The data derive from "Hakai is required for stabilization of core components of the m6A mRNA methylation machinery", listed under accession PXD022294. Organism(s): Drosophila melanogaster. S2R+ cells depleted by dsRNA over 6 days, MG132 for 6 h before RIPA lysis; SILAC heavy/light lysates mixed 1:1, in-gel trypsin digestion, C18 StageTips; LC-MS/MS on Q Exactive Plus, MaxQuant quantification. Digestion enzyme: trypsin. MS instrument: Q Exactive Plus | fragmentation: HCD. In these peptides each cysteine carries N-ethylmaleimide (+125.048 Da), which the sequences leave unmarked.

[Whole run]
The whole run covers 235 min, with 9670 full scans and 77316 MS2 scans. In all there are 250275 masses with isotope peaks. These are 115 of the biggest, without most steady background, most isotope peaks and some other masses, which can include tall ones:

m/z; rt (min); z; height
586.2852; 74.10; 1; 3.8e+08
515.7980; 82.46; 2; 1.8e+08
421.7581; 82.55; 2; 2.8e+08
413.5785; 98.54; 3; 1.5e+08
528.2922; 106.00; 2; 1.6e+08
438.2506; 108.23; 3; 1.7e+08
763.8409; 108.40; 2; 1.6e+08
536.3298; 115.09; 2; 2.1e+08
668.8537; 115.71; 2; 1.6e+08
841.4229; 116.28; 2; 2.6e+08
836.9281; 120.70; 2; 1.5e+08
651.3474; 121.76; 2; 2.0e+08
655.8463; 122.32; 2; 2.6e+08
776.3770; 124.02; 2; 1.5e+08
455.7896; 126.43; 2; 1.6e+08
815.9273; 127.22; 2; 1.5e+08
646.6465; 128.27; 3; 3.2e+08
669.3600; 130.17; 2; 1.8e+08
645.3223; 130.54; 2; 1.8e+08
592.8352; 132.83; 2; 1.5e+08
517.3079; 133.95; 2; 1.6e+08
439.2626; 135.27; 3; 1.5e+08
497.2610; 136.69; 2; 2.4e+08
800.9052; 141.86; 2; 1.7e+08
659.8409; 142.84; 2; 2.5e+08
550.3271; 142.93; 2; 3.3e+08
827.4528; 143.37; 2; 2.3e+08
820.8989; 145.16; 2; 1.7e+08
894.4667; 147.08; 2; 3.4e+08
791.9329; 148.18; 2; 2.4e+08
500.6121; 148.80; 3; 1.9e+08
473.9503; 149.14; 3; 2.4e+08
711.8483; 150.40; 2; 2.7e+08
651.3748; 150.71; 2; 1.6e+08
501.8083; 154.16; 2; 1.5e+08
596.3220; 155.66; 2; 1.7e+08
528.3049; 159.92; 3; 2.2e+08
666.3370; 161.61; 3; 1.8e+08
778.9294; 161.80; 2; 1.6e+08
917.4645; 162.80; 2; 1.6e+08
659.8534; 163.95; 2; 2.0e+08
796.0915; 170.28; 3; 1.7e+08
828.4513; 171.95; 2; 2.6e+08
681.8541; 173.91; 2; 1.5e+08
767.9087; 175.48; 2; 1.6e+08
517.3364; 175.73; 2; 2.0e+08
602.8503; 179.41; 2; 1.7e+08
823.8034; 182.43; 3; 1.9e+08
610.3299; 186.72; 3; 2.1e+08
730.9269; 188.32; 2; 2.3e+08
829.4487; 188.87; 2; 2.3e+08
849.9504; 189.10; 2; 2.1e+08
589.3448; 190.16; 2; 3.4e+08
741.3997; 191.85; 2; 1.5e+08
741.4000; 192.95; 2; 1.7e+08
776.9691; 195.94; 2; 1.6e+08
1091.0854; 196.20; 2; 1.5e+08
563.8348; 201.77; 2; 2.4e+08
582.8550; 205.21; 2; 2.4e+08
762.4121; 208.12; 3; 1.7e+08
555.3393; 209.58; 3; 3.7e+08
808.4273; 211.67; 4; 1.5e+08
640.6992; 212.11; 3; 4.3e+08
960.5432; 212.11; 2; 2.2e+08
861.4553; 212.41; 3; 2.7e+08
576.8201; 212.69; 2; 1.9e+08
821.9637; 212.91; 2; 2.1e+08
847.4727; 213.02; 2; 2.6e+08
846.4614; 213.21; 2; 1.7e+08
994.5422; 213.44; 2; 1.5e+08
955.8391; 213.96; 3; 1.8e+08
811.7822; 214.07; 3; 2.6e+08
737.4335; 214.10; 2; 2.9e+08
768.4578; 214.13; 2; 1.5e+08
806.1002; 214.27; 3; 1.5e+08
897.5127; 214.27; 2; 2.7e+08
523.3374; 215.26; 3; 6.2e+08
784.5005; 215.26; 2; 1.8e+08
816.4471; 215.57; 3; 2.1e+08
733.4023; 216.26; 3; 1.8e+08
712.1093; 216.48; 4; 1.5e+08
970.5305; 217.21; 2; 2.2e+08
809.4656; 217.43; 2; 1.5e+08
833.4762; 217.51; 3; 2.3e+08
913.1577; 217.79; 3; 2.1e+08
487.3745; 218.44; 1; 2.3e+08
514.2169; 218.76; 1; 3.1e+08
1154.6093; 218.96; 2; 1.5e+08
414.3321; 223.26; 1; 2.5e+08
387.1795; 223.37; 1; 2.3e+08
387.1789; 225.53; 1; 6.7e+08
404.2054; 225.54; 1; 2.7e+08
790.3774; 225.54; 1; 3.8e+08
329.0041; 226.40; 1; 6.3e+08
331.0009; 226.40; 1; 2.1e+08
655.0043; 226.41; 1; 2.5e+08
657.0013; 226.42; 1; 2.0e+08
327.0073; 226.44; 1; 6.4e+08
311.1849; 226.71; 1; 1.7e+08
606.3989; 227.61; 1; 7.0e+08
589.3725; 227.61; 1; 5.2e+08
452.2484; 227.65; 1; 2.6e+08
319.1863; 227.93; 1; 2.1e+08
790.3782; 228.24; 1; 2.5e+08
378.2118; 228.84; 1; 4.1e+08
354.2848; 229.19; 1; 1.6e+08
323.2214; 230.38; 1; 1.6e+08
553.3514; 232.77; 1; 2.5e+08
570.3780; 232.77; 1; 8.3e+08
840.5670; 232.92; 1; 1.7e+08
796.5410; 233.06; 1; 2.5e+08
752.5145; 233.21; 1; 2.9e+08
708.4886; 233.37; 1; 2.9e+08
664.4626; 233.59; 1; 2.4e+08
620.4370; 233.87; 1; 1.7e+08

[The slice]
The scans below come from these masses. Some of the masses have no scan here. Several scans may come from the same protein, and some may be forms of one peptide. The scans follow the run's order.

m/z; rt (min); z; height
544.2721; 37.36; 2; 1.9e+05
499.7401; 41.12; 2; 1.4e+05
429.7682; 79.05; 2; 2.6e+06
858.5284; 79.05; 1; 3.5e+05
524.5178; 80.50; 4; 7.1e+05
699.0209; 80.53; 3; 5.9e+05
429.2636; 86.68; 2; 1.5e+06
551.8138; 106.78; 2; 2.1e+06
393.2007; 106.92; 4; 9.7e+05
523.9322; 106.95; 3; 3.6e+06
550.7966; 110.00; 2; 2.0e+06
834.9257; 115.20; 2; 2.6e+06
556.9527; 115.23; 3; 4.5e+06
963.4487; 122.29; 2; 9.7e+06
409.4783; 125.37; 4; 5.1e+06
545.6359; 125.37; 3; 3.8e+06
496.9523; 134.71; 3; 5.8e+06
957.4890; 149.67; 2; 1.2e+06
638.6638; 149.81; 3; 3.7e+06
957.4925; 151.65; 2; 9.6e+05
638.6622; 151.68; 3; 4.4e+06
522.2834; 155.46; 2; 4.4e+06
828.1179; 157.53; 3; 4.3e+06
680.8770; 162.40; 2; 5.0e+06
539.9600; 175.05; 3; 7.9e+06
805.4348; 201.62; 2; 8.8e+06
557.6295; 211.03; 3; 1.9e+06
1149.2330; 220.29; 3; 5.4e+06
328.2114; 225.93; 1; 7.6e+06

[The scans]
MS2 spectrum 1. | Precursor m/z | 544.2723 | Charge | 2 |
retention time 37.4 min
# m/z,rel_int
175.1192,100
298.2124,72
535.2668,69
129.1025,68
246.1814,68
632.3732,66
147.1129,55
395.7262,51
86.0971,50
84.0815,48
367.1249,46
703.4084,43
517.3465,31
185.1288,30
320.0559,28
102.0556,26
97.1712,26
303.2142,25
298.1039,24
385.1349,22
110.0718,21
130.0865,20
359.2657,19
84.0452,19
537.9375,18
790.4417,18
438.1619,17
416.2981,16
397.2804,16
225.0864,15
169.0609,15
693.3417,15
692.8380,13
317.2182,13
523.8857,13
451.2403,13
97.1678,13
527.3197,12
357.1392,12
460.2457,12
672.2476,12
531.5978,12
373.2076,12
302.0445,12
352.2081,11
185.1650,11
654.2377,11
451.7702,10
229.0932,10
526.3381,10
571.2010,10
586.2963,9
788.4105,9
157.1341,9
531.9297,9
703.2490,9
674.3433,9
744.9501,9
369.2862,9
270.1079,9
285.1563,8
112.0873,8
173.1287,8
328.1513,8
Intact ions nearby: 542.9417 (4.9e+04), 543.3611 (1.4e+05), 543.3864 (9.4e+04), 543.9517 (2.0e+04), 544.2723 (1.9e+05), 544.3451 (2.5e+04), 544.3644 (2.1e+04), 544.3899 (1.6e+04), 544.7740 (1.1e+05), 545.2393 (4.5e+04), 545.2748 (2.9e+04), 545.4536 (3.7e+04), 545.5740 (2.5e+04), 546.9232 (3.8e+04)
Peptide call: (-17.03)-QGESADTIKR
Assignment confidence: secure
Other possibilities: none
Assigned peaks: 175.1192: y1, 535.2668: p-H2O++, 632.3732: y5, 395.7262: y7++, 86.0971: imm(L/I), 84.0815: imm(K-NH3), 367.1249: b4-H2O, 703.4084: y6, 517.3465: y4, 102.0556: imm(E), 303.2142: y2, 298.1039: b3, 385.1349: b4, 84.0452: a1, 790.4417: y7, 438.1619: b5-H2O, 416.2981: y3, 169.0609: b2, 451.2403: y8-H2O++, 357.1392: a4, 460.2457: y8++, 672.2476: b7, 352.2081: y6++, 654.2377: b7-H2O, 571.2010: b6, 270.1079: a3, 112.0873: imm(R-NH3)

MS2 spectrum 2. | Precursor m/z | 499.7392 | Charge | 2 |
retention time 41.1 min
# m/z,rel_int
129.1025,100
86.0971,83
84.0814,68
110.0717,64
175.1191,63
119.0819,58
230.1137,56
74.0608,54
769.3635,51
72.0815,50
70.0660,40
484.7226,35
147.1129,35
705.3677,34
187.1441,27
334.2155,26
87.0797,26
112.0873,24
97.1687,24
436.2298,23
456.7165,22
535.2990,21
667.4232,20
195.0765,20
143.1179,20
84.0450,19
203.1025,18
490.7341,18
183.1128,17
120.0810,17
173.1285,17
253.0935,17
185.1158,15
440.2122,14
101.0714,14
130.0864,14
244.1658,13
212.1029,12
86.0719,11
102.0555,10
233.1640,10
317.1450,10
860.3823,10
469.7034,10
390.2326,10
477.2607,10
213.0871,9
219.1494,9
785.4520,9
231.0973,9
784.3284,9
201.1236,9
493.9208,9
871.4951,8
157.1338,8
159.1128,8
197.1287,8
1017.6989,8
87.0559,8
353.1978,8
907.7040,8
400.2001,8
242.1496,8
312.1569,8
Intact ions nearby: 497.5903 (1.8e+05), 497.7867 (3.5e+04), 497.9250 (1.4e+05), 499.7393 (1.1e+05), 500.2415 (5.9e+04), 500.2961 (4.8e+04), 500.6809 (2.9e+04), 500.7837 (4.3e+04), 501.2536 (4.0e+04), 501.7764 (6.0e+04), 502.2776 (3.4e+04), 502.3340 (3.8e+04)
Peptide call: TQSM(+15.99)VFNR
Assignment confidence: secure
Other possibilities: none
Assigned peaks: 175.1191: y1, 230.1137: b2, 74.0608: a1, 769.3635: y6, 72.0815: imm(V), 705.3677: y6-CH4SO, 112.0873: imm(R-NH3), 436.2298: y3, 535.2990: y4, 84.0450: imm(Q-NH3), 490.7341: p-H2O++, 120.0810: imm(F), 440.2122: y7-H2O++, 101.0714: imm(Q), 212.1029: b2-H2O, 317.1450: b3, 213.0871: b2-NH3, 87.0559: imm(N)

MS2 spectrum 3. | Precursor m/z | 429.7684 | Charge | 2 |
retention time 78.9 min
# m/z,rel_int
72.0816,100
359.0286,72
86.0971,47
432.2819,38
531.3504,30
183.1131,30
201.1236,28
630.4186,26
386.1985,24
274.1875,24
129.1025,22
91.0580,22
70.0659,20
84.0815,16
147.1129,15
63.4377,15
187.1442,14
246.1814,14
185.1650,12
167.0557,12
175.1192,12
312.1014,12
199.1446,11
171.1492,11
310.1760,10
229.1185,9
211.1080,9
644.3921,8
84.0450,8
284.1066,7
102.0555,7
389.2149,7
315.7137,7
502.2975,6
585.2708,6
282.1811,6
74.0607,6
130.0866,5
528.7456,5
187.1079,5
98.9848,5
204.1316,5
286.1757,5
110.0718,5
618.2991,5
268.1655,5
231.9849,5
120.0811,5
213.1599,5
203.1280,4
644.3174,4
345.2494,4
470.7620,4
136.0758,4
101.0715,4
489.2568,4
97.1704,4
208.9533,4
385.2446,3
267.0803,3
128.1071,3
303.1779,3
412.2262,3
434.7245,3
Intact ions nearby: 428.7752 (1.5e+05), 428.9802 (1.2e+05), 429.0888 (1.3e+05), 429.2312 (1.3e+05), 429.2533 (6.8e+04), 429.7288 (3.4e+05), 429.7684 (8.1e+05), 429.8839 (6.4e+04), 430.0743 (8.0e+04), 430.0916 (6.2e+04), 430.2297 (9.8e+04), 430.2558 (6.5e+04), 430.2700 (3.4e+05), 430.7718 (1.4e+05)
Peptide call: EVVVSVVK
Assignment confidence: secure
Other possibilities: none
Assigned peaks: 72.0816: imm(V), 432.2819: y4, 531.3504: y5, 201.1236: a2, 630.4186: y6, 129.1025: y1-H2O, 84.0815: imm(K-NH3), 147.1129: y1, 246.1814: y2, 310.1760: b3-H2O, 229.1185: b2, 211.1080: b2-H2O, 84.0450: imm(E-H2O), 102.0555: a1, 315.7137: y6++, 130.0866: y1-NH3, 286.1757: internal VVS, 268.1655: internal VVS-H2O, 345.2494: y3, 385.2446: internal VVVS

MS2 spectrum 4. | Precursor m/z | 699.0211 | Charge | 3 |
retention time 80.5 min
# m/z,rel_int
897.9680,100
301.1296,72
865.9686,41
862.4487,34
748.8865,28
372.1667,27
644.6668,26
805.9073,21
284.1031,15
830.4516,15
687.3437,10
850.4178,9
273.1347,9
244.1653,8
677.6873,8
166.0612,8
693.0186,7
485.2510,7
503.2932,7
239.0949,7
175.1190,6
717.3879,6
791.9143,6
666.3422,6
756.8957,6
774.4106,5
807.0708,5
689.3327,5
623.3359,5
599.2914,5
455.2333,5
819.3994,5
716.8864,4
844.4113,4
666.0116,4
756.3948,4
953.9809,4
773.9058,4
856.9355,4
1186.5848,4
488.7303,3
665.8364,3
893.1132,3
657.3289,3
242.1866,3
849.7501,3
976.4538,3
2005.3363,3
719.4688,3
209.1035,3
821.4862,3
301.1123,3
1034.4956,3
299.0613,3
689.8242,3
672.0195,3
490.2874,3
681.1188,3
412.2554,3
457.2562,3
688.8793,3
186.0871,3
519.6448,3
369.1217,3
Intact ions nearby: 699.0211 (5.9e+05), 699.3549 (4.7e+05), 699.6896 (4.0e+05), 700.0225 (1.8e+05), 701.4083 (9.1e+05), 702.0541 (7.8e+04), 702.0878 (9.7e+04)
Peptide call: YHAINPGRPIPM(+15.99)NDVTQR
Assignment confidence: probable
Other possibilities: none
Assigned peaks: 897.9680: y16++, 301.1296: b2, 865.9686: y16-CH4SO++, 862.4487: y15++, 748.8865: y13++, 372.1667: b3, 644.6668: y17+++, 805.9073: y14++, 830.4516: y15-CH4SO++, 273.1347: a2, 677.6873: p-CH4SO+++, 693.0186: p-H2O+++, 485.2510: b4, 503.2932: y4, 175.1190: y1, 717.3879: y13-CH4SO++ isotope, 774.4106: y14-CH4SO++ isotope, 599.2914: b5, 455.2333: b8++, 716.8864: y13-CH4SO++, 773.9058: y14-CH4SO++, 1186.5848: y10, 488.7303: y8++, 976.4538: y8, 209.1035: internal HA, 457.2562: a4

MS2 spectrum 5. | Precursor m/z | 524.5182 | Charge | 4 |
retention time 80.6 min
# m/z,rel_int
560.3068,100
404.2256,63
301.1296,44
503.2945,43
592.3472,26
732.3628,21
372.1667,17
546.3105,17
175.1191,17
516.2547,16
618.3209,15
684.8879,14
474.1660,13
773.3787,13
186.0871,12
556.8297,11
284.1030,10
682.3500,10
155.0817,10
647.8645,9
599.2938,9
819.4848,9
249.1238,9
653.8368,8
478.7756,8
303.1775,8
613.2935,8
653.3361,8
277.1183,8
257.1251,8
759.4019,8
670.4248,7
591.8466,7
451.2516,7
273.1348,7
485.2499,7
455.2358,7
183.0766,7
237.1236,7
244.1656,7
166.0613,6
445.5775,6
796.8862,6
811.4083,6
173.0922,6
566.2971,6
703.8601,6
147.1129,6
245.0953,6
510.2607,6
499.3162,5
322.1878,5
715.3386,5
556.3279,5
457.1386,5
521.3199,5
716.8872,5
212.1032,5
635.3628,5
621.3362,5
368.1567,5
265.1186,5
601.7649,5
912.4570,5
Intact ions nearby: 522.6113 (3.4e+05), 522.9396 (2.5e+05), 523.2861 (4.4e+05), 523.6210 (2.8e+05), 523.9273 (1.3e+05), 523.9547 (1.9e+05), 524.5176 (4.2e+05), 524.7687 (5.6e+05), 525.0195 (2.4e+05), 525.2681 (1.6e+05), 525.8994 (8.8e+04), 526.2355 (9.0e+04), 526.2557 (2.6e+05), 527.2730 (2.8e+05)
Same neutral mass as scan 4, in a different charge state and at about the same time. Shared peaks include that scan's b2, b3, b4, b5, b8++, y1 and y4.
Peptide call: YHAINPGRPIPM(+15.99)NDVTQR
Assignment confidence: secure
Other possibilities: none
Assigned peaks: 560.3068: b10++, 404.2256: y3, 301.1296: b2, 503.2945: y4, 732.3628: y6, 372.1667: b3, 175.1191: y1, 618.3209: y5, 474.1660: internal PM(+15.99)ND, 682.3500: b12++, 155.0817: internal PG, 599.2938: b5, 303.1775: y2, 273.1348: a2, 485.2499: b4, 455.2358: b8++, 796.8862: b14++, 245.0953: internal PM(+15.99), 322.1878: internal HAI, 715.3386: y6-NH3, 521.3199: internal PGRPI, 212.1032: internal NP, 912.4570: y8-CH4SO

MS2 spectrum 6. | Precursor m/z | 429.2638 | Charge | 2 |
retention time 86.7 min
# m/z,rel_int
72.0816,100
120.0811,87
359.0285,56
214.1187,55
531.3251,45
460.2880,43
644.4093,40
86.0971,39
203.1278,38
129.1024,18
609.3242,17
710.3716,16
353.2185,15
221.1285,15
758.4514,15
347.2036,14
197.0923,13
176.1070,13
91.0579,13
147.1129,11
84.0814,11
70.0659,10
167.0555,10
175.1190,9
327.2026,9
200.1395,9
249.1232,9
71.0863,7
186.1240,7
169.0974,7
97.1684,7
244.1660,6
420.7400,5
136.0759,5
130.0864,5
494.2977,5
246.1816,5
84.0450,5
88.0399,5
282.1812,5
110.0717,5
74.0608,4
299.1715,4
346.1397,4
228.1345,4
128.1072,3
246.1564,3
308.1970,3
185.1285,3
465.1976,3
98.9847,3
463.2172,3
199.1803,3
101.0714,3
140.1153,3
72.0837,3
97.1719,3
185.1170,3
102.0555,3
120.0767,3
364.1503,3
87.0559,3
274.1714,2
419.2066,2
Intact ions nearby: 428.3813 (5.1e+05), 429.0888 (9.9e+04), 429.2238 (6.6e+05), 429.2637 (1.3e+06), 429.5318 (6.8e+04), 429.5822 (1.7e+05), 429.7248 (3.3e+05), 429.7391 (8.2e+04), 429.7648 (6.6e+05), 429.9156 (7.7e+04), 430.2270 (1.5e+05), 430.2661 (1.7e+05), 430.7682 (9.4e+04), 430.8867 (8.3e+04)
Peptide call: VNLALTAR
Assignment confidence: secure
Other possibilities: none
Assigned peaks: 72.0816: imm(V), 214.1187: b2, 531.3251: y5, 460.2880: y4, 644.4093: y6, 86.0971: imm(L/I), 758.4514: y7, 347.2036: y3, 197.0923: b2-NH3, 175.1190: y1, 327.2026: b3, 200.1395: internal NL-CO, 186.1240: a2, 494.2977: b5-NH3, 74.0608: imm(T), 299.1715: internal NLA, 228.1345: internal NL, 246.1564: y2, 185.1285: internal LA, 87.0559: imm(N)
Likely interfering peptide: FTDTFVK (2+, m/z 429.22): 147.1129: y1, 246.1816: y2, 249.1232: b2, 364.1503: b3, 465.1976: b4, 609.3242: y5, 710.3716: y6

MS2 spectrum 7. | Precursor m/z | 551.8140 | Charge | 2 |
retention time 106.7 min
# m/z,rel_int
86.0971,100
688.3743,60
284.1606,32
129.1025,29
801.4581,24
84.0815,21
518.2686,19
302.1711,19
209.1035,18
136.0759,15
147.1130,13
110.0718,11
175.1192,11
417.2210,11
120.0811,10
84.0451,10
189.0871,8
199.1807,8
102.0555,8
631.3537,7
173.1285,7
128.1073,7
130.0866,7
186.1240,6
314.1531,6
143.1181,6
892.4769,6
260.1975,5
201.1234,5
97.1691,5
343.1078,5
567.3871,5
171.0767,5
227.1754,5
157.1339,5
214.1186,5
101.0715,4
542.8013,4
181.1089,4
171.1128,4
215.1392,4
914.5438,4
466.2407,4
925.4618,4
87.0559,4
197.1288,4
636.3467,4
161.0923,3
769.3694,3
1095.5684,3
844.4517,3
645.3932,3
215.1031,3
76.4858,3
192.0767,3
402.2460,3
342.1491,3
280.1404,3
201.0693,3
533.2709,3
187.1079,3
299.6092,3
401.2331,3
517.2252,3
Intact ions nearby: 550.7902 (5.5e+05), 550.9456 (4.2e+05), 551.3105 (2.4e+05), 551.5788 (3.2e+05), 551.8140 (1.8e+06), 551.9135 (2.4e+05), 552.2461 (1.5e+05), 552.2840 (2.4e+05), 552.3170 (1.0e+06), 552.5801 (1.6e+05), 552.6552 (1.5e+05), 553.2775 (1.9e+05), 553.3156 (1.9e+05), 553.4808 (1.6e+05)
Peptide call: TSLIGLTGGGAR
Assignment confidence: secure
Other possibilities: none
Assigned peaks: 86.0971: imm(L/I), 688.3743: y8, 284.1606: b3-H2O, 801.4581: y9, 518.2686: y6, 302.1711: b3, 175.1192: y1, 417.2210: y5, 189.0871: b2, 199.1807: internal LI-CO, 631.3537: y7, 173.1285: internal SL-CO, 143.1181: internal IG-CO, 201.1234: internal SL, 171.0767: b2-H2O, 227.1754: internal LI, 171.1128: internal IG, 215.1392: internal LT, 914.5438: y10, 197.1288: internal LT-H2O, 161.0923: a2, 401.2331: y9++

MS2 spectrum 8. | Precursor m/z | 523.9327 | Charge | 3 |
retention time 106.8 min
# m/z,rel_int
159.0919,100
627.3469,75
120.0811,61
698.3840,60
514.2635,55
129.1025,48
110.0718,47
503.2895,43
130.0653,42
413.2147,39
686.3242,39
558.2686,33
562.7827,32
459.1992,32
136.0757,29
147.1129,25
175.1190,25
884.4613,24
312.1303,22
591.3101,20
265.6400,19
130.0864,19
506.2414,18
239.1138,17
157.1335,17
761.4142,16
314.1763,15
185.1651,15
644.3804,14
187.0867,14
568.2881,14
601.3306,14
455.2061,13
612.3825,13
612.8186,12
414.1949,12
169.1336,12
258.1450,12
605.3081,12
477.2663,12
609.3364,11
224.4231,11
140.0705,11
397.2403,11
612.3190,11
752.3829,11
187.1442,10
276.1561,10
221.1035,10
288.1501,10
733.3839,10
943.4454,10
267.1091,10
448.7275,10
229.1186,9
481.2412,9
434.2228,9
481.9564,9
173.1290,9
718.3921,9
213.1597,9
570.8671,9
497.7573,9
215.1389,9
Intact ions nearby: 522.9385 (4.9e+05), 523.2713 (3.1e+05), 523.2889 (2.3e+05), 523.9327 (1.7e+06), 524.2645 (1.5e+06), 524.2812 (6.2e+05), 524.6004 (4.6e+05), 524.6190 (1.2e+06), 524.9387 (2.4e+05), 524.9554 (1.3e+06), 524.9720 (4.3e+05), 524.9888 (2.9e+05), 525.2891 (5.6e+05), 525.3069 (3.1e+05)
Peptide call: SSHFVQWALTHEK
Assignment confidence: secure
Other possibilities: none
Assigned peaks: 159.0919: imm(W), 627.3469: y5, 120.0811: imm(F), 698.3840: y6, 514.2635: y4, 129.1025: y1-H2O, 110.0718: imm(H), 413.2147: y3, 686.3242: b6, 558.2686: b5, 459.1992: b4, 147.1129: y1, 884.4613: y7, 312.1303: b3, 130.0864: y1-NH3, 239.1138: internal TH, 314.1763: y5++, 258.1450: y2-H2O, 609.3364: y5-H2O, 187.1442: internal LT-CO, 276.1561: y2, 221.1035: internal TH-H2O, 943.4454: b8, 267.1091: internal HE, 481.2412: internal LTHE, 434.2228: y7-NH3++, 497.7573: y8-H2O++, 215.1389: internal LT
Likely interfering peptide: GHM(+15.99)ILLEGINTGTAK (3+, m/z 524.28): 455.2061: b4, 477.2663: y5, 568.2881: b5, 591.3101: y6, 761.4142: y8

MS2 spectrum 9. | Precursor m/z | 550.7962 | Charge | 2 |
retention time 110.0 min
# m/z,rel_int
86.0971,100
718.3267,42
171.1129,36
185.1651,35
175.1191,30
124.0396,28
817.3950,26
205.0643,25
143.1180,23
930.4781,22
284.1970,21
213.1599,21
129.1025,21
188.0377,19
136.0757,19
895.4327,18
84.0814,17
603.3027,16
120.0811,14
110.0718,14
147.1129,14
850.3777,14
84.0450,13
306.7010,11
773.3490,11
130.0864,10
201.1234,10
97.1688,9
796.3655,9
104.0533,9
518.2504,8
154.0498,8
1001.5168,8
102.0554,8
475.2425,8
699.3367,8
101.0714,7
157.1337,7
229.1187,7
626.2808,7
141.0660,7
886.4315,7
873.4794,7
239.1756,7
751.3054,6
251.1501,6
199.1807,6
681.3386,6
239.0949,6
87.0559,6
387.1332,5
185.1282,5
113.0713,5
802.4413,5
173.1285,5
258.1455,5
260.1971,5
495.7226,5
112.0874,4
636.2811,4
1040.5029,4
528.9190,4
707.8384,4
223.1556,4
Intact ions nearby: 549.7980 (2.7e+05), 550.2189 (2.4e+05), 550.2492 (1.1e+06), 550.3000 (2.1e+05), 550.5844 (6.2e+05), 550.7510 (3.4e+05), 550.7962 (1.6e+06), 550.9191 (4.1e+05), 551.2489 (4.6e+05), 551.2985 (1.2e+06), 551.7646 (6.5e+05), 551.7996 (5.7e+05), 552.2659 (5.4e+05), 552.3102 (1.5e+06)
Peptide call: VALVDQWNR
Assignment confidence: secure
Other possibilities: none
Assigned peaks: 86.0971: imm(L/I), 718.3267: y5, 171.1129: b2, 175.1191: y1, 817.3950: y6, 143.1180: a2, 930.4781: y7, 284.1970: b3, 603.3027: y4, 84.0450: imm(Q-NH3), 1001.5168: y8, 475.2425: y3, 101.0714: imm(Q), 87.0559: imm(N), 112.0874: imm(R-NH3)

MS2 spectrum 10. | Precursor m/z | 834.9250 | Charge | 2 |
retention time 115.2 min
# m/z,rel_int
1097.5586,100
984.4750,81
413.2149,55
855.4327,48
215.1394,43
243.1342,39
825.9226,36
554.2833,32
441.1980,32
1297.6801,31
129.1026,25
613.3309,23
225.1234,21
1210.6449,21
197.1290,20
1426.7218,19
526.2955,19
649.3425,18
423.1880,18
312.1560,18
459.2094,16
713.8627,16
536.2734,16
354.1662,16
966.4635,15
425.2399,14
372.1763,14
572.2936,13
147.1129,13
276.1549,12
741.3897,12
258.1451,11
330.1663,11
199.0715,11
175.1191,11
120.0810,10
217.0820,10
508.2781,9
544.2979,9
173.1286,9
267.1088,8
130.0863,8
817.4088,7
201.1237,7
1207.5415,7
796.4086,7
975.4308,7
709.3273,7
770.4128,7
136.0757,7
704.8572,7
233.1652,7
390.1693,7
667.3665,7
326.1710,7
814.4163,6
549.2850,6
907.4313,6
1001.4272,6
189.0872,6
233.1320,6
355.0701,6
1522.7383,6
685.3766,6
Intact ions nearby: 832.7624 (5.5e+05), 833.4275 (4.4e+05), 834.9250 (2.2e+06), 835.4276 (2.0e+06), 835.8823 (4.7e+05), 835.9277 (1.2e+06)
Peptide call: ELESLLENQSIHEK
Assignment confidence: secure
Other possibilities: none
Assigned peaks: 1097.5586: y9, 984.4750: y8, 413.2149: y3, 855.4327: y7, 215.1394: a2, 243.1342: b2, 825.9226: p-H2O++, 554.2833: b5-H2O, 441.1980: b4-H2O, 1297.6801: y11, 129.1026: y1-H2O, 613.3309: y5, 225.1234: b2-H2O, 1210.6449: y10, 1426.7218: y12, 526.2955: y4, 649.3425: y11++, 312.1560: internal LES-H2O, 459.2094: b4, 713.8627: y12++, 354.1662: b3-H2O, 966.4635: y8-H2O, 372.1763: b3, 572.2936: b5, 147.1129: y1, 276.1549: y2, 741.3897: y6, 258.1451: y2-H2O, 330.1663: internal LES, 199.0715: internal ES-H2O, 217.0820: internal ES, 544.2979: a5, 173.1286: internal SL-CO, 267.1088: internal HE, 130.0863: y1-NH3, 201.1237: internal SL, 796.4086: b7-H2O, 704.8572: y12-H2O++, 667.3665: b6-H2O, 814.4163: b7, 549.2850: y9++, 189.0872: internal ES-CO, 1522.7383: b13, 685.3766: b6

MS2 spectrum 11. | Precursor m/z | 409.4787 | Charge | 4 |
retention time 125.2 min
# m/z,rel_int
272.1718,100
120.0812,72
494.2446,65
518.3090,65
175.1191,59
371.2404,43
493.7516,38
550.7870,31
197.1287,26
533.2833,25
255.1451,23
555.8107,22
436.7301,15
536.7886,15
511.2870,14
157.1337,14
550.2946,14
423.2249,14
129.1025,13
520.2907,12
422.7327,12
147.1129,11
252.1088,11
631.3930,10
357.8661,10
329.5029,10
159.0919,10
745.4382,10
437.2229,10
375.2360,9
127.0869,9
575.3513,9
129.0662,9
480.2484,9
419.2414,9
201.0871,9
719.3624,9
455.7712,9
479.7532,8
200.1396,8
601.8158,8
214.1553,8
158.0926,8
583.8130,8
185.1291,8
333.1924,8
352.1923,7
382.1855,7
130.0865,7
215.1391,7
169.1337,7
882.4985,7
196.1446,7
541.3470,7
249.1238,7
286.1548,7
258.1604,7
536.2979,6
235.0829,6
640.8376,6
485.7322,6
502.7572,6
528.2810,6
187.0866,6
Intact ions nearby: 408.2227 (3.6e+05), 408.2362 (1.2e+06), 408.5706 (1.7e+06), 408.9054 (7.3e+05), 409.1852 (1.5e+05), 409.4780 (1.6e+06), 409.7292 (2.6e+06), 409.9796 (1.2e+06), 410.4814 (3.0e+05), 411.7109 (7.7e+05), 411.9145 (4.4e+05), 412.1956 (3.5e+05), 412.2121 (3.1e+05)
Peptide call: QIINHFHNLFVPR
Assignment confidence: secure
Other possibilities: none
Assigned peaks: 272.1718: y2, 120.0812: imm(F), 494.2446: b8-NH3++, 518.3090: y4, 175.1191: y1, 371.2404: y3, 493.7516: b8-H2O++, 550.7870: b9-NH3++, 197.1287: internal VP, 255.1451: y2-NH3, 436.7301: b7-H2O++, 550.2946: b9-H2O++, 252.1088: internal NH, 631.3930: y5, 745.4382: y6, 437.2229: b7-NH3++, 214.1553: a2, 158.0926: y1-NH3, 583.8130: y9++, 169.1337: internal VP-CO, 882.4985: y7, 640.8376: y10++, 502.7572: b8++

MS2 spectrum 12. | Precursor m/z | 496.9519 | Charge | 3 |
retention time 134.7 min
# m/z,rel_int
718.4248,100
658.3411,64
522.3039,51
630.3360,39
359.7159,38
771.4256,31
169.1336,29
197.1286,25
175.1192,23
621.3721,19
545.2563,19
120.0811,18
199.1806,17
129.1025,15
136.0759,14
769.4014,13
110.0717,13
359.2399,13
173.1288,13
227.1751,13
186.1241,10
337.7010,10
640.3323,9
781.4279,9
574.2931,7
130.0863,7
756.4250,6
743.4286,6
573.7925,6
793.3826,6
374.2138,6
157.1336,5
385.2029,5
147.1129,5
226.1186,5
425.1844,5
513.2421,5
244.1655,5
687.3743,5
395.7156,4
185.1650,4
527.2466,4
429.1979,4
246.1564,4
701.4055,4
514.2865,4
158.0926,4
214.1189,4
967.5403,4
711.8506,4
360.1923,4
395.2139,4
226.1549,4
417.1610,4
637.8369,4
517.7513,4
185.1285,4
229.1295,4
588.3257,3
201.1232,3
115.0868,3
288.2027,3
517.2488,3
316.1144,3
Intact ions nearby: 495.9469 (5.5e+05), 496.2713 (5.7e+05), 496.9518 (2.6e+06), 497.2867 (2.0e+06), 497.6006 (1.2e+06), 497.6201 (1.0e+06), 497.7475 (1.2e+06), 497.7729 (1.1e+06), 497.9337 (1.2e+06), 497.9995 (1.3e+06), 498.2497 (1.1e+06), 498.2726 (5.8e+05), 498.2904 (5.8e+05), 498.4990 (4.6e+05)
Peptide call: KTGEEILPVYLAR
Assignment confidence: secure
Other possibilities: none
Assigned peaks: 718.4248: y6, 658.3411: b6, 522.3039: y4, 359.7159: y6++, 771.4256: b7, 169.1336: internal PV-CO, 197.1286: internal PV, 175.1192: y1, 621.3721: y5, 545.2563: b5, 199.1806: internal IL-CO, 136.0759: imm(Y), 359.2399: y3, 227.1751: internal IL, 640.3323: b6-H2O, 743.4286: a7, 157.1336: internal LA-CO, 527.2466: b5-H2O, 429.1979: internal GEEI, 246.1564: y2, 701.4055: y6-NH3, 158.0926: y1-NH3, 967.5403: b9, 360.1923: internal PVY, 417.1610: internal TGEE, 185.1285: internal LA, 229.1295: y2-NH3, 316.1144: internal GEE

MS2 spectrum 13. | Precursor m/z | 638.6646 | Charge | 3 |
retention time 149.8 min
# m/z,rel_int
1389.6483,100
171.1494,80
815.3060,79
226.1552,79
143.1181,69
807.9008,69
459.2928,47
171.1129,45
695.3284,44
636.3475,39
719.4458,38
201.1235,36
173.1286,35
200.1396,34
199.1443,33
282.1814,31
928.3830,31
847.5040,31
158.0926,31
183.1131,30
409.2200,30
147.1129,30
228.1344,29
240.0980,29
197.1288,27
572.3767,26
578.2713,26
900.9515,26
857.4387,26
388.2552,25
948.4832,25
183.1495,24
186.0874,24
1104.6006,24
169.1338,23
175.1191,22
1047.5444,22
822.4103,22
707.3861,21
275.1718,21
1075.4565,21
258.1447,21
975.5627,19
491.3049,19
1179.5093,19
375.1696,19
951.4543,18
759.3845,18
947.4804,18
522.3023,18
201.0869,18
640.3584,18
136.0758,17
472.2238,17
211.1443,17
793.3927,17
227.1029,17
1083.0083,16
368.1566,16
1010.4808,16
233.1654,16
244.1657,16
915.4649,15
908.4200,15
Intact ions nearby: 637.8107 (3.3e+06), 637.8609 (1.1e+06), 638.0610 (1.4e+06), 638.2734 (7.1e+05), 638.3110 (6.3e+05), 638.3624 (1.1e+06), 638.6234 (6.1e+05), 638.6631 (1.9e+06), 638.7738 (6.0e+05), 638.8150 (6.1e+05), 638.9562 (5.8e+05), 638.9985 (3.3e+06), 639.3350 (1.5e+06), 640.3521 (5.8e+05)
Peptide call: ISVPKPICEDANLYAR
Assignment confidence: secure
Other possibilities: none
Assigned peaks: 1389.6483: y11, 807.9008: y13++, 695.3284: y11++, 636.3475: y5, 201.1235: b2, 173.1286: a2, 282.1814: b3-H2O, 158.0926: y1-NH3, 183.1131: b2-H2O, 409.2200: y3, 900.9515: y15++, 857.4387: y14++, 175.1191: y1, 822.4103: y7, 707.3861: y6, 1179.5093: y9, 951.4543: y8, 522.3023: y4, 136.0758: imm(Y), 793.3927: internal PKPICE

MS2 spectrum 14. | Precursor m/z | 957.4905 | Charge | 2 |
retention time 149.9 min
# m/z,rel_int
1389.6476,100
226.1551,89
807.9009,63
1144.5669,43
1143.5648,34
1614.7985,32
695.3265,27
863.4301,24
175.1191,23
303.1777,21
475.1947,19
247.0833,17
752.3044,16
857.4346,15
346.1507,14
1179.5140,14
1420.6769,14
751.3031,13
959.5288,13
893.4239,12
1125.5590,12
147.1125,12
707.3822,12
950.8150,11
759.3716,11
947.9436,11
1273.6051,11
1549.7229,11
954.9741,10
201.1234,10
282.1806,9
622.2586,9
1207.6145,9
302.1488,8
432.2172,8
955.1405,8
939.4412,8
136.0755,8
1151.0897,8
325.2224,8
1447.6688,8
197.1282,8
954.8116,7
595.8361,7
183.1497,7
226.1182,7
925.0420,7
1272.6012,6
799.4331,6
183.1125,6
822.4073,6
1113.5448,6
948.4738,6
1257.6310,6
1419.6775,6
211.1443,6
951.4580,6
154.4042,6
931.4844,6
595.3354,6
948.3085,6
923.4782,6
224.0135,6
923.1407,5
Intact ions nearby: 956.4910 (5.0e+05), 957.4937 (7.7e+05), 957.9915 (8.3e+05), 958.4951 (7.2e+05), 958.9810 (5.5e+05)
Same neutral mass as scan 13, in a different charge state and at about the same time. The peaks in common include scan 13's y6, y7, y8, y9, y11, y11++, y13++ and y14++.
Peptide call: ISVPKPICEDANLYAR
Assignment confidence: secure
Other possibilities: none
Assigned peaks: 1389.6476: y11, 807.9009: y13++, 1614.7985: y13, 695.3265: y11++, 175.1191: y1, 857.4346: y14++, 1179.5140: y9, 707.3822: y6, 759.3716: y12++, 201.1234: b2, 282.1806: b3-H2O, 1207.6145: b10, 136.0755: imm(Y), 325.2224: internal VPK, 183.1125: b2-H2O, 822.4073: y7, 951.4580: y8

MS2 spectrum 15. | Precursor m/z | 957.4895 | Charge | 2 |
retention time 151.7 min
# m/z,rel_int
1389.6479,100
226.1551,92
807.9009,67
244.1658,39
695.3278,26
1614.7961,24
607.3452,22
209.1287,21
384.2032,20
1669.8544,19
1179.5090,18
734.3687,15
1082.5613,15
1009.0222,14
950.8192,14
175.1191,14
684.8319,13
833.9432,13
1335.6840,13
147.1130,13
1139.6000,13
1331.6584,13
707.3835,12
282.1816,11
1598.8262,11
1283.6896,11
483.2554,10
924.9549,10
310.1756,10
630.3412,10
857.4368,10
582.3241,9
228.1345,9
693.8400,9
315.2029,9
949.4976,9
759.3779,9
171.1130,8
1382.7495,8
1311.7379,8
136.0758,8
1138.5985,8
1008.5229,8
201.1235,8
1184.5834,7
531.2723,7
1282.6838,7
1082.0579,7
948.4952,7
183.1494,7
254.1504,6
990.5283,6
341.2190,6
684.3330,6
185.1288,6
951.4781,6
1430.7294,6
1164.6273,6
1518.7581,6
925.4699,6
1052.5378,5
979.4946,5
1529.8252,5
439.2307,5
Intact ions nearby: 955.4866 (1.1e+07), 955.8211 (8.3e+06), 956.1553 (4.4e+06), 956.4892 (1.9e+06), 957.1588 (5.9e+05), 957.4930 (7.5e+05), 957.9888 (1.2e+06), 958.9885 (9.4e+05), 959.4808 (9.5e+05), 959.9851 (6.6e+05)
Same precursor as scan 14, but 2 min later. Recurring here: scan 14's y6, y9, y11, y11++, y12++, y13, y13++ and y14++.
Peptide call: ISVPKPICEDANLYAR
Assignment confidence: probable
Other possibilities: none
Assigned peaks: 1389.6479: y11, 807.9009: y13++, 695.3278: y11++, 1614.7961: y13, 1179.5090: y9, 175.1191: y1, 707.3835: y6, 282.1816: b3-H2O, 857.4368: y14++, 759.3779: y12++, 136.0758: imm(Y), 201.1235: b2, 948.4952: p-H2O++

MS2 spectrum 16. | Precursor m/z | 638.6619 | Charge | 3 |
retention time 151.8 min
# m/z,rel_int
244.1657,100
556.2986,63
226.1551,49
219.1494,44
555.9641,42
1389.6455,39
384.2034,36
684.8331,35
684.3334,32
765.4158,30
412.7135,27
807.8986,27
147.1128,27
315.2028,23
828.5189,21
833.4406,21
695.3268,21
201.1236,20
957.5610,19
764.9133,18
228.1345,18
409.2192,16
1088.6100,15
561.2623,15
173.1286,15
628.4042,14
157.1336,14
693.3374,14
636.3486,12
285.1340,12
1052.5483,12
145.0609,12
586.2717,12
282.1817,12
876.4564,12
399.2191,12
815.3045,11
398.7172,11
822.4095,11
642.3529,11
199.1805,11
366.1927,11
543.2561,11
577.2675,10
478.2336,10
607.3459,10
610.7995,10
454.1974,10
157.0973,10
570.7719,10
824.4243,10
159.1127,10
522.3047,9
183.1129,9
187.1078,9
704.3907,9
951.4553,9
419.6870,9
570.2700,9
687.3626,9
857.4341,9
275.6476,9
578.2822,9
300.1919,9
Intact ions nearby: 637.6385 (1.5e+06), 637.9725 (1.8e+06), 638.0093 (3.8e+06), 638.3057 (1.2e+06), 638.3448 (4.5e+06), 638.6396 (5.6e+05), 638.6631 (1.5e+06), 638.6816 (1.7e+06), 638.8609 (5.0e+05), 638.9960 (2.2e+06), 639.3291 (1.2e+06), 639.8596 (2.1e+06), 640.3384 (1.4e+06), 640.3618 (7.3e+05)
Same neutral mass as scan 15, at another charge and at about the same time. Shared peaks include scan 15's b2, y11, y11++, y13++ and y14++.
Peptide call: ISVPKPICEDANLYAR
Assignment confidence: secure
Other possibilities: none
Assigned peaks: 1389.6455: y11, 807.8986: y13++, 695.3268: y11++, 201.1236: b2, 409.2192: y3, 173.1286: a2, 636.3486: y5, 282.1817: b3-H2O, 822.4095: y7, 522.3047: y4, 183.1129: b2-H2O, 951.4553: y8, 857.4341: y14++, 300.1919: b3
Likely interfering peptide: FVHFVGHMESITVLAPK (3+, m/z 638.01): 147.1128: y1, 244.1657: y2, 315.2028: y3, 384.2034: b3, 628.4042: y6, 687.3626: b6, 824.4243: b7, 828.5189: y8, 957.5610: y9

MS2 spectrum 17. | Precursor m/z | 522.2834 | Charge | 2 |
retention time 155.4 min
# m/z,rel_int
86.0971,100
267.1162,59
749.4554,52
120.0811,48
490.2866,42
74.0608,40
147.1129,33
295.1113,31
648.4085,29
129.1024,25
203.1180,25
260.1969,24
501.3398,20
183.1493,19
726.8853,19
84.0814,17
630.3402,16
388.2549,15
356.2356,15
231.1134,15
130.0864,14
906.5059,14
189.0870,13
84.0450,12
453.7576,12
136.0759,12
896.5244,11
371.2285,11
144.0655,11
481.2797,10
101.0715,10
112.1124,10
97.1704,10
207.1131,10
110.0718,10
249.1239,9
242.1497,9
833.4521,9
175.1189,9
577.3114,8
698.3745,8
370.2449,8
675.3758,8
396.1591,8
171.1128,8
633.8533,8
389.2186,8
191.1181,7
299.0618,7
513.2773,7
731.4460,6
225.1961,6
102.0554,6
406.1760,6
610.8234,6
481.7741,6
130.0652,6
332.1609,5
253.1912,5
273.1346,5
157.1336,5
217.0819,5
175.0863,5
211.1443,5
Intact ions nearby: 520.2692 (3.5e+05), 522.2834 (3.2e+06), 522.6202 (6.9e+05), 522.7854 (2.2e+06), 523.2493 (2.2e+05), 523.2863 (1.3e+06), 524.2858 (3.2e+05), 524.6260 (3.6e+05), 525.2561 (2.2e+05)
Peptide call: M(+15.99)FTFIQLK
Assignment confidence: secure
Other possibilities: none
Assigned peaks: 86.0971: imm(L/I), 267.1162: a2, 749.4554: y6, 120.0811: imm(F), 490.2866: p-CH4SO++, 74.0608: imm(T), 147.1129: y1, 295.1113: b2, 648.4085: y5, 129.1024: y1-H2O, 260.1969: y2, 501.3398: y4, 84.0814: imm(K-NH3), 388.2549: y3, 231.1134: b2-CH4SO, 130.0864: y1-NH3, 84.0450: imm(Q-NH3), 896.5244: y7, 371.2285: y3-NH3, 101.0715: imm(Q), 249.1239: internal FT, 242.1497: internal IQ, 833.4521: b7-CH4SO, 370.2449: y3-H2O, 396.1591: b3, 389.2186: internal FIQ, 513.2773: p-H2O++, 731.4460: y6-H2O, 332.1609: b3-CH4SO

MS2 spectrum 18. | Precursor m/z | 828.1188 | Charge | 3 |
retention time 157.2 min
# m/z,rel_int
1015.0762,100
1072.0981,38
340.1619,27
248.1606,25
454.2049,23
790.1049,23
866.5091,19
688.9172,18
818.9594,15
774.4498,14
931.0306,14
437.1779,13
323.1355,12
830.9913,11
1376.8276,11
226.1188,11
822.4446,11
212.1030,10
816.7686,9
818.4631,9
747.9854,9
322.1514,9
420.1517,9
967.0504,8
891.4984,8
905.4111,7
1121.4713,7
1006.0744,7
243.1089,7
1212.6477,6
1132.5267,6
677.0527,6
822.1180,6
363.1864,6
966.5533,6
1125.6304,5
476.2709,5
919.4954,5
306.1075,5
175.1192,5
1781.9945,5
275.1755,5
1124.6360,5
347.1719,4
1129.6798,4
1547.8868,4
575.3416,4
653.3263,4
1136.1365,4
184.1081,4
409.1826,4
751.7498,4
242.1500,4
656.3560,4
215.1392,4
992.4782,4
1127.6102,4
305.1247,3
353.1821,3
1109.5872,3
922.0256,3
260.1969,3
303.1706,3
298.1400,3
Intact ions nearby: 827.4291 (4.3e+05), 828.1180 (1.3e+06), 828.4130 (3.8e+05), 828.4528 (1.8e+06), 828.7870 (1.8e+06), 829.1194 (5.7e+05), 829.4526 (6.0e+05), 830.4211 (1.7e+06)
Peptide call: NPQNPAEALGNPPQRPLIVLDTK
Assignment confidence: secure
Other possibilities: none
Assigned peaks: 1015.0762: y19++, 1072.0981: y20++, 340.1619: b3, 248.1606: y2, 454.2049: b4, 790.1049: y22+++, 866.5091: y16++, 688.9172: y12++, 774.4498: y14++, 931.0306: y17++, 437.1779: b4-NH3, 323.1355: b3-NH3, 830.9913: y15++, 1376.8276: y12, 226.1188: internal PQ, 822.4446: p-NH3+++, 212.1030: b2, 322.1514: b3-H2O, 967.0504: y18++ isotope, 1006.0744: y19-H2O++, 243.1089: internal QN, 822.1180: p-H2O+++, 363.1864: y3, 966.5533: y18++, 476.2709: y4, 1547.8868: y14, 575.3416: y5, 1136.1365: y21++, 184.1081: a2, 242.1500: internal ALG, 992.4782: b10, 1127.6102: y21-NH3++, 1109.5872: b21-NH3++, 922.0256: y17-H2O++, 298.1400: internal PAE

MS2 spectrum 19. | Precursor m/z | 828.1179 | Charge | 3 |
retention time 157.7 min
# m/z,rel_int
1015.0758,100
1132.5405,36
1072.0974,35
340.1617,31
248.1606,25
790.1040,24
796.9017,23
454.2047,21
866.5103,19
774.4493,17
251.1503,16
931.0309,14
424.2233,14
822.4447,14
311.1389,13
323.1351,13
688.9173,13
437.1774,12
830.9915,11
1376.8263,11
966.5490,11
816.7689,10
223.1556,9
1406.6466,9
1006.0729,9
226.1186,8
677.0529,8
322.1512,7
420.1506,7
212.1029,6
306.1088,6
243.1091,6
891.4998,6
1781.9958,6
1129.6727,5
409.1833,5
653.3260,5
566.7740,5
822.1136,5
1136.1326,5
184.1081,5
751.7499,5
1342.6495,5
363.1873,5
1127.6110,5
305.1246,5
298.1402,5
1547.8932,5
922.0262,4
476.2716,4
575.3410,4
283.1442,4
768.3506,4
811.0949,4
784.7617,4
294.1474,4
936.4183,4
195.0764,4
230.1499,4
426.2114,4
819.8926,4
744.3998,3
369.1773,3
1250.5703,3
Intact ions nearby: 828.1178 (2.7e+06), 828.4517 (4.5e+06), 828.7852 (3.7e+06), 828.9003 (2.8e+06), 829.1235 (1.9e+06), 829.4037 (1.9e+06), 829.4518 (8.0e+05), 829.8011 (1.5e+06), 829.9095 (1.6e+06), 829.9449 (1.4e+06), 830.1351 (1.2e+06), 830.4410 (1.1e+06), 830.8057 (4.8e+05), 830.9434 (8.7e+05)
The same precursor as scan 18 and at about the same time. Shared peaks include scan 18's y15++, y16++, y17++, y18++, y19++, y20++, y21++ and y22+++.
Peptide call: NPQNPAEALGNPPQRPLIVLDTK
Assignment confidence: secure
Other possibilities: none
Assigned peaks: 1015.0758: y19++, 1072.0974: y20++, 340.1617: b3, 248.1606: y2, 790.1040: y22+++, 454.2047: b4, 866.5103: y16++, 774.4493: y14++, 931.0309: y17++, 822.4447: p-NH3+++, 323.1351: b3-NH3, 688.9173: y12++, 437.1774: b4-NH3, 830.9915: y15++, 1376.8263: y12, 966.5490: y18++, 1006.0729: y19-H2O++, 226.1186: internal PQ, 322.1512: b3-H2O, 212.1029: b2, 243.1091: internal QN, 822.1136: p-H2O+++, 1136.1326: y21++, 184.1081: a2, 363.1873: y3, 1127.6110: y21-NH3++, 298.1402: internal PAE, 1547.8932: y14, 922.0262: y17-H2O++, 476.2716: y4, 575.3410: y5, 195.0764: b2-NH3, 230.1499: y2-H2O, 426.2114: a4, 369.1773: internal PAEA
Likely interfering peptide: HLDSSLDYFTALM(+15.99)K (2+, m/z 828.90): 251.1503: b2, 294.1474: y2, 653.3260: b6, 768.3506: b7, 1250.5703: b11, 1406.6466: y12

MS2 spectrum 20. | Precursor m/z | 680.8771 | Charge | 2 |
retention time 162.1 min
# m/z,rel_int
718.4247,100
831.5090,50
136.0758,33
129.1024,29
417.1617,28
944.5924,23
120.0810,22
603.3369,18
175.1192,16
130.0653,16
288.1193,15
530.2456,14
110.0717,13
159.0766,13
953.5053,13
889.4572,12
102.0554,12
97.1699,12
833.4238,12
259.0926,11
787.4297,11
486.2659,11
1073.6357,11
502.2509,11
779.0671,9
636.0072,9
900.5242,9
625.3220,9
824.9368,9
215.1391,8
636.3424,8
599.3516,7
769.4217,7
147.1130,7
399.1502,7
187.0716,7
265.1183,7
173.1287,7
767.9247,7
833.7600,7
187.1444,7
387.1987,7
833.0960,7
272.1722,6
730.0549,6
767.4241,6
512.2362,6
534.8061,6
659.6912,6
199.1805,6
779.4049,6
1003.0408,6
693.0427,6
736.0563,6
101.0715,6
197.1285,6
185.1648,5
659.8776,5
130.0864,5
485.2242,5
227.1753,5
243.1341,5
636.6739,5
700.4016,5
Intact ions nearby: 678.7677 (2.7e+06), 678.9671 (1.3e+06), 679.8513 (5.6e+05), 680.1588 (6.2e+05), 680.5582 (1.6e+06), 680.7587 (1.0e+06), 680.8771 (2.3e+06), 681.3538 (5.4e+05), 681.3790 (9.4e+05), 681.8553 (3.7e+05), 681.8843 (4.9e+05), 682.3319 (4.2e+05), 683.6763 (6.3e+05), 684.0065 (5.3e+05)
Compared with scan 12, the neutral mass is about 128.09 Da lighter. Shared peaks include scan 12's y1 and y6. Shifted by that mass: scan 12's b5 to 417.1617 (b4 here), b6 to 530.2456 (b5 here).
Peptide call: TGEEILPVYLAR
Assignment confidence: secure
Other possibilities: none
Assigned peaks: 718.4247: y6, 831.5090: y7, 136.0758: imm(Y), 417.1617: b4, 944.5924: y8, 175.1192: y1, 288.1193: b3, 530.2456: b5, 159.0766: b2, 102.0554: imm(E), 259.0926: internal EE, 1073.6357: y9, 502.2509: a5, 625.3220: b6-H2O, 215.1391: internal EI-CO, 399.1502: b4-H2O, 187.0716: internal GE, 512.2362: b5-H2O, 199.1805: internal IL-CO, 197.1285: internal PV, 227.1753: internal IL, 243.1341: internal EI
Likely interfering peptide: RTEVLTSLYEEAVKEDNTIHWTRPQKPR (5+, m/z 680.16): 272.1722: y2, 387.1987: b3, 486.2659: b4, 599.3516: b5, 700.4016: b6, 787.4297: b7

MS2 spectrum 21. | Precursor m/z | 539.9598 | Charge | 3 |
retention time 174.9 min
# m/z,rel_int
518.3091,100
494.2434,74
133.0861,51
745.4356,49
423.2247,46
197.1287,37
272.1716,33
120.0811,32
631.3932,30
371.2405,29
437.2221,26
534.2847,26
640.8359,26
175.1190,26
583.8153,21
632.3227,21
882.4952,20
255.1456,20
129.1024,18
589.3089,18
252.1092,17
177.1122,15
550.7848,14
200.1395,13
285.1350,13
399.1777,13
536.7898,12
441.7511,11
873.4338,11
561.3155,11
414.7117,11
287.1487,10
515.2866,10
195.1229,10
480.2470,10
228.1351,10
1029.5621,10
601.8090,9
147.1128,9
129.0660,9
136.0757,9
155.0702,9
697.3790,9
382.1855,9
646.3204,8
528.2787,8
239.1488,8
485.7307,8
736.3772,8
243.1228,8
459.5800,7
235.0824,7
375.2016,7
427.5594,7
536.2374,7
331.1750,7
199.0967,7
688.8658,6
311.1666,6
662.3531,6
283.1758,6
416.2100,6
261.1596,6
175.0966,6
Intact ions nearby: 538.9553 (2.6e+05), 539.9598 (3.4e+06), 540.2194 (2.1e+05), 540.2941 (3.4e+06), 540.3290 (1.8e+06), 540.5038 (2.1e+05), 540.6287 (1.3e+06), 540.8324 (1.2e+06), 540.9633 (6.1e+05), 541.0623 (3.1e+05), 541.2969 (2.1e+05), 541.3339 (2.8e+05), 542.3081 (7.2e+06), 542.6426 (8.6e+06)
Against scan 11, the neutral mass is about 17.03 Da lighter. Recurring here: that scan's y2, y3, y4, y5, y6, y7, y9++ and y10++. Moved by the same mass, divided by the ion's charge: scan 11's b8++ to 494.2434.
Peptide call: (-17.03)-QIINHFHNLFVPR
Assignment confidence: secure
Other possibilities: none
Assigned peaks: 518.3091: y4, 494.2434: b8++, 745.4356: y6, 197.1287: a2, 272.1716: y2, 120.0811: imm(F), 631.3932: y5, 371.2405: y3, 437.2221: b7++, 534.2847: p-NH3+++, 640.8359: y10++, 175.1190: y1, 583.8153: y9++, 632.3227: y10-NH3++, 882.4952: y7, 255.1456: y2-NH3, 589.3089: b5, 252.1092: internal NH, 550.7848: b9++, 200.1395: internal IN-CO, 285.1350: internal HF, 399.1777: internal NHF, 441.7511: y7++, 873.4338: b7, 561.3155: a5, 515.2866: y8++, 228.1351: internal IN, 1029.5621: y8, 697.3790: y11++, 485.7307: b8-NH3++, 736.3772: b6, 375.2016: internal NLF, 427.5594: y10+++, 536.2374: internal NHFH, 688.8658: y11-NH3++, 261.1596: internal LF

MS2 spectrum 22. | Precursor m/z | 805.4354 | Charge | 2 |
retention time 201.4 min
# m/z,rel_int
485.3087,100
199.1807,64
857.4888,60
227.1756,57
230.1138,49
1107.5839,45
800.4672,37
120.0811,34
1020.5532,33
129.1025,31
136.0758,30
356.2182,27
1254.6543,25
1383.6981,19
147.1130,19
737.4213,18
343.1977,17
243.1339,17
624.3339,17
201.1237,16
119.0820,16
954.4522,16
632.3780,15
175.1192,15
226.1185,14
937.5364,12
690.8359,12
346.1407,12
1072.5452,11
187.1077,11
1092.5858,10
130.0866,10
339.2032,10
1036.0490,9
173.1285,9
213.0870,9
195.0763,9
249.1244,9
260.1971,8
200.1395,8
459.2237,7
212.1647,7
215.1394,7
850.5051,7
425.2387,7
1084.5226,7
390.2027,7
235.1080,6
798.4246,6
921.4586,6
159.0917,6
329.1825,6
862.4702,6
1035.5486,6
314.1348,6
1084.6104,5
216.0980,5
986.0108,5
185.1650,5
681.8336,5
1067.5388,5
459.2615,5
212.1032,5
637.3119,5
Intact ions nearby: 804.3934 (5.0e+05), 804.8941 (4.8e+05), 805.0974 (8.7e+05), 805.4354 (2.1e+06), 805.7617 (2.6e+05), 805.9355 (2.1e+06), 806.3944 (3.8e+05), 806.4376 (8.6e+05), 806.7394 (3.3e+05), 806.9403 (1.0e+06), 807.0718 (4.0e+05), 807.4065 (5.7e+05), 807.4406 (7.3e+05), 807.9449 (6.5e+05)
Peptide call: LLEFSYGPAFPQLK
Assignment confidence: secure
Other possibilities: none
Assigned peaks: 485.3087: y4, 199.1807: a2, 857.4888: y8, 227.1756: b2, 1107.5839: y10, 800.4672: y7, 120.0811: imm(F), 1020.5532: y9, 129.1025: y1-H2O, 136.0758: imm(Y), 356.2182: b3, 1254.6543: y11, 1383.6981: y12, 147.1130: y1, 243.1339: internal LE, 632.3780: y5, 226.1185: internal PQ, 130.0866: y1-NH3, 339.2032: internal PQL, 260.1971: y2, 215.1394: internal LE-CO, 390.2027: internal LEF, 235.1080: internal FS

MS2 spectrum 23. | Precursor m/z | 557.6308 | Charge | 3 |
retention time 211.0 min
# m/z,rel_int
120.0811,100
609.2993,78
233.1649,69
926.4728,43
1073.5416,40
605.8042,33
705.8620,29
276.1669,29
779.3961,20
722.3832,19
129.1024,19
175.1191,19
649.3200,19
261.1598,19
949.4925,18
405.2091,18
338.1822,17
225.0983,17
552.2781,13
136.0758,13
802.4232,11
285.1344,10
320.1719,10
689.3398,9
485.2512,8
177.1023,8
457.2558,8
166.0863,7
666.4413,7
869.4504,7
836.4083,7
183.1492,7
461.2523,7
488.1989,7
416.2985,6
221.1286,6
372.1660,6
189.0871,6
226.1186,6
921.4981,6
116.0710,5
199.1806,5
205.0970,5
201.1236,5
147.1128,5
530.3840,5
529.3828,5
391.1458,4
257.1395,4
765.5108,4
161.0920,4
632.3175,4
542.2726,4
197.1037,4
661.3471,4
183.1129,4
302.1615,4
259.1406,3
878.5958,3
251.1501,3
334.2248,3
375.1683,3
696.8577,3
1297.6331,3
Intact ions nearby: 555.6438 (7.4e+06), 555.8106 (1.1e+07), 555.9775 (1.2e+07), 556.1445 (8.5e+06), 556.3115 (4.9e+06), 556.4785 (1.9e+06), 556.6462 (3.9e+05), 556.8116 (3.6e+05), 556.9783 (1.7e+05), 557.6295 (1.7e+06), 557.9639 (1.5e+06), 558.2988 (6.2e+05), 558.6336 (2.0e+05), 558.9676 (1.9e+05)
Peptide call: LFLSHFGFLGFETR
Assignment confidence: probable
Other possibilities: none
Assigned peaks: 120.0811: imm(F), 609.2993: y5, 233.1649: a2, 926.4728: y8, 1073.5416: y9, 605.8042: y10++, 705.8620: y12++, 276.1669: y2, 779.3961: y13++, 722.3832: y6, 175.1191: y1, 649.3200: y11++, 261.1598: b2, 949.4925: b8, 405.2091: y3, 338.1822: internal LSH, 225.0983: internal SH, 552.2781: y4, 802.4232: b7, 285.1344: internal HF, 320.1719: internal LSH-H2O, 485.2512: internal FLSH, 177.1023: internal FG-CO, 869.4504: y7, 372.1660: internal SHF, 921.4981: a8, 205.0970: internal FG, 201.1236: internal LS, 257.1395: internal HF-CO, 197.1037: internal SH-CO, 183.1129: internal LS-H2O, 259.1406: y2-NH3, 696.8577: y12-H2O++, 1297.6331: y11

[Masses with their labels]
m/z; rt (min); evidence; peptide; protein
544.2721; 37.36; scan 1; (-17.03)-QGESADTIKR; Uncharacterized protein, isoform E (X2JD61)
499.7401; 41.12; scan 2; TQSM(+15.99)VFNR; Uncharacterized protein, isoform E (X2JD61)
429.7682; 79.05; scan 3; EVVVSVVK; Uncharacterized protein, isoform E (X2JD61)
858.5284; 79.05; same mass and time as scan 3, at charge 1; EVVVSVVK; Uncharacterized protein, isoform E (X2JD61)
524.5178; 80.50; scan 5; YHAINPGRPIPM(+15.99)NDVTQR; Uncharacterized protein, isoform E (X2JD61)
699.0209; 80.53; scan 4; YHAINPGRPIPM(+15.99)NDVTQR; Uncharacterized protein, isoform E (X2JD61)
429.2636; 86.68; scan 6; VNLALTAR; Uncharacterized protein, isoform E (X2JD61)
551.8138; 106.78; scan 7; TSLIGLTGGGAR; Uncharacterized protein, isoform E (X2JD61)
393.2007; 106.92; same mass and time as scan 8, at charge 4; SSHFVQWALTHEK; Uncharacterized protein, isoform E (X2JD61)
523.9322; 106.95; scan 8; SSHFVQWALTHEK; Uncharacterized protein, isoform E (X2JD61)
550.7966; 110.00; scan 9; VALVDQWNR; Uncharacterized protein, isoform E (X2JD61)
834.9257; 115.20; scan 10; ELESLLENQSIHEK; Uncharacterized protein, isoform E (X2JD61)
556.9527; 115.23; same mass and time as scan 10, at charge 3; ELESLLENQSIHEK; Uncharacterized protein, isoform E (X2JD61)
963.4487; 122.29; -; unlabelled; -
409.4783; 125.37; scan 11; QIINHFHNLFVPR; Uncharacterized protein, isoform E (X2JD61)
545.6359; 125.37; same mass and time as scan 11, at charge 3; QIINHFHNLFVPR; Uncharacterized protein, isoform E (X2JD61)
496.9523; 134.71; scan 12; KTGEEILPVYLAR; Uncharacterized protein, isoform E (X2JD61)
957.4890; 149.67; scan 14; ISVPKPICEDANLYAR; Uncharacterized protein, isoform E (X2JD61)
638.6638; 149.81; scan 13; ISVPKPICEDANLYAR; Uncharacterized protein, isoform E (X2JD61)
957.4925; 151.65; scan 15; ISVPKPICEDANLYAR; Uncharacterized protein, isoform E (X2JD61)
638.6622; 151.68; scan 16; ISVPKPICEDANLYAR; Uncharacterized protein, isoform E (X2JD61)
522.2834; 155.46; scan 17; M(+15.99)FTFIQLK; Uncharacterized protein, isoform E (X2JD61)
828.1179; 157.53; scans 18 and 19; NPQNPAEALGNPPQRPLIVLDTK; Uncharacterized protein, isoform E (X2JD61)
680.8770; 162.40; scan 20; TGEEILPVYLAR; Uncharacterized protein, isoform E (X2JD61)
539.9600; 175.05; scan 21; (-17.03)-QIINHFHNLFVPR; Uncharacterized protein, isoform E (X2JD61)
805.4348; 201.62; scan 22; LLEFSYGPAFPQLK; Uncharacterized protein, isoform E (X2JD61)
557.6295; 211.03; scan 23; LFLSHFGFLGFETR; Uncharacterized protein, isoform E (X2JD61)
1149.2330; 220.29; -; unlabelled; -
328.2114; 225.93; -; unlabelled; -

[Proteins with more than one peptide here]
- Scans 1, 2, 3, 4, 5, 6, 7, 8, 9, 10, 11, 12, 13, 14, 15, 16, 17, 18, 19, 20, 21, 22 and 23: 17 peptides of Uncharacterized protein, isoform E (FBpp0111587, X2JD61). These scans cover residues 35-42, 106-144, 239-269, 313-325, 548-559, 718-730, 793-800, 837-844, 1240-1257, 1298-1311 and 1344-1380 of its 1724 residues.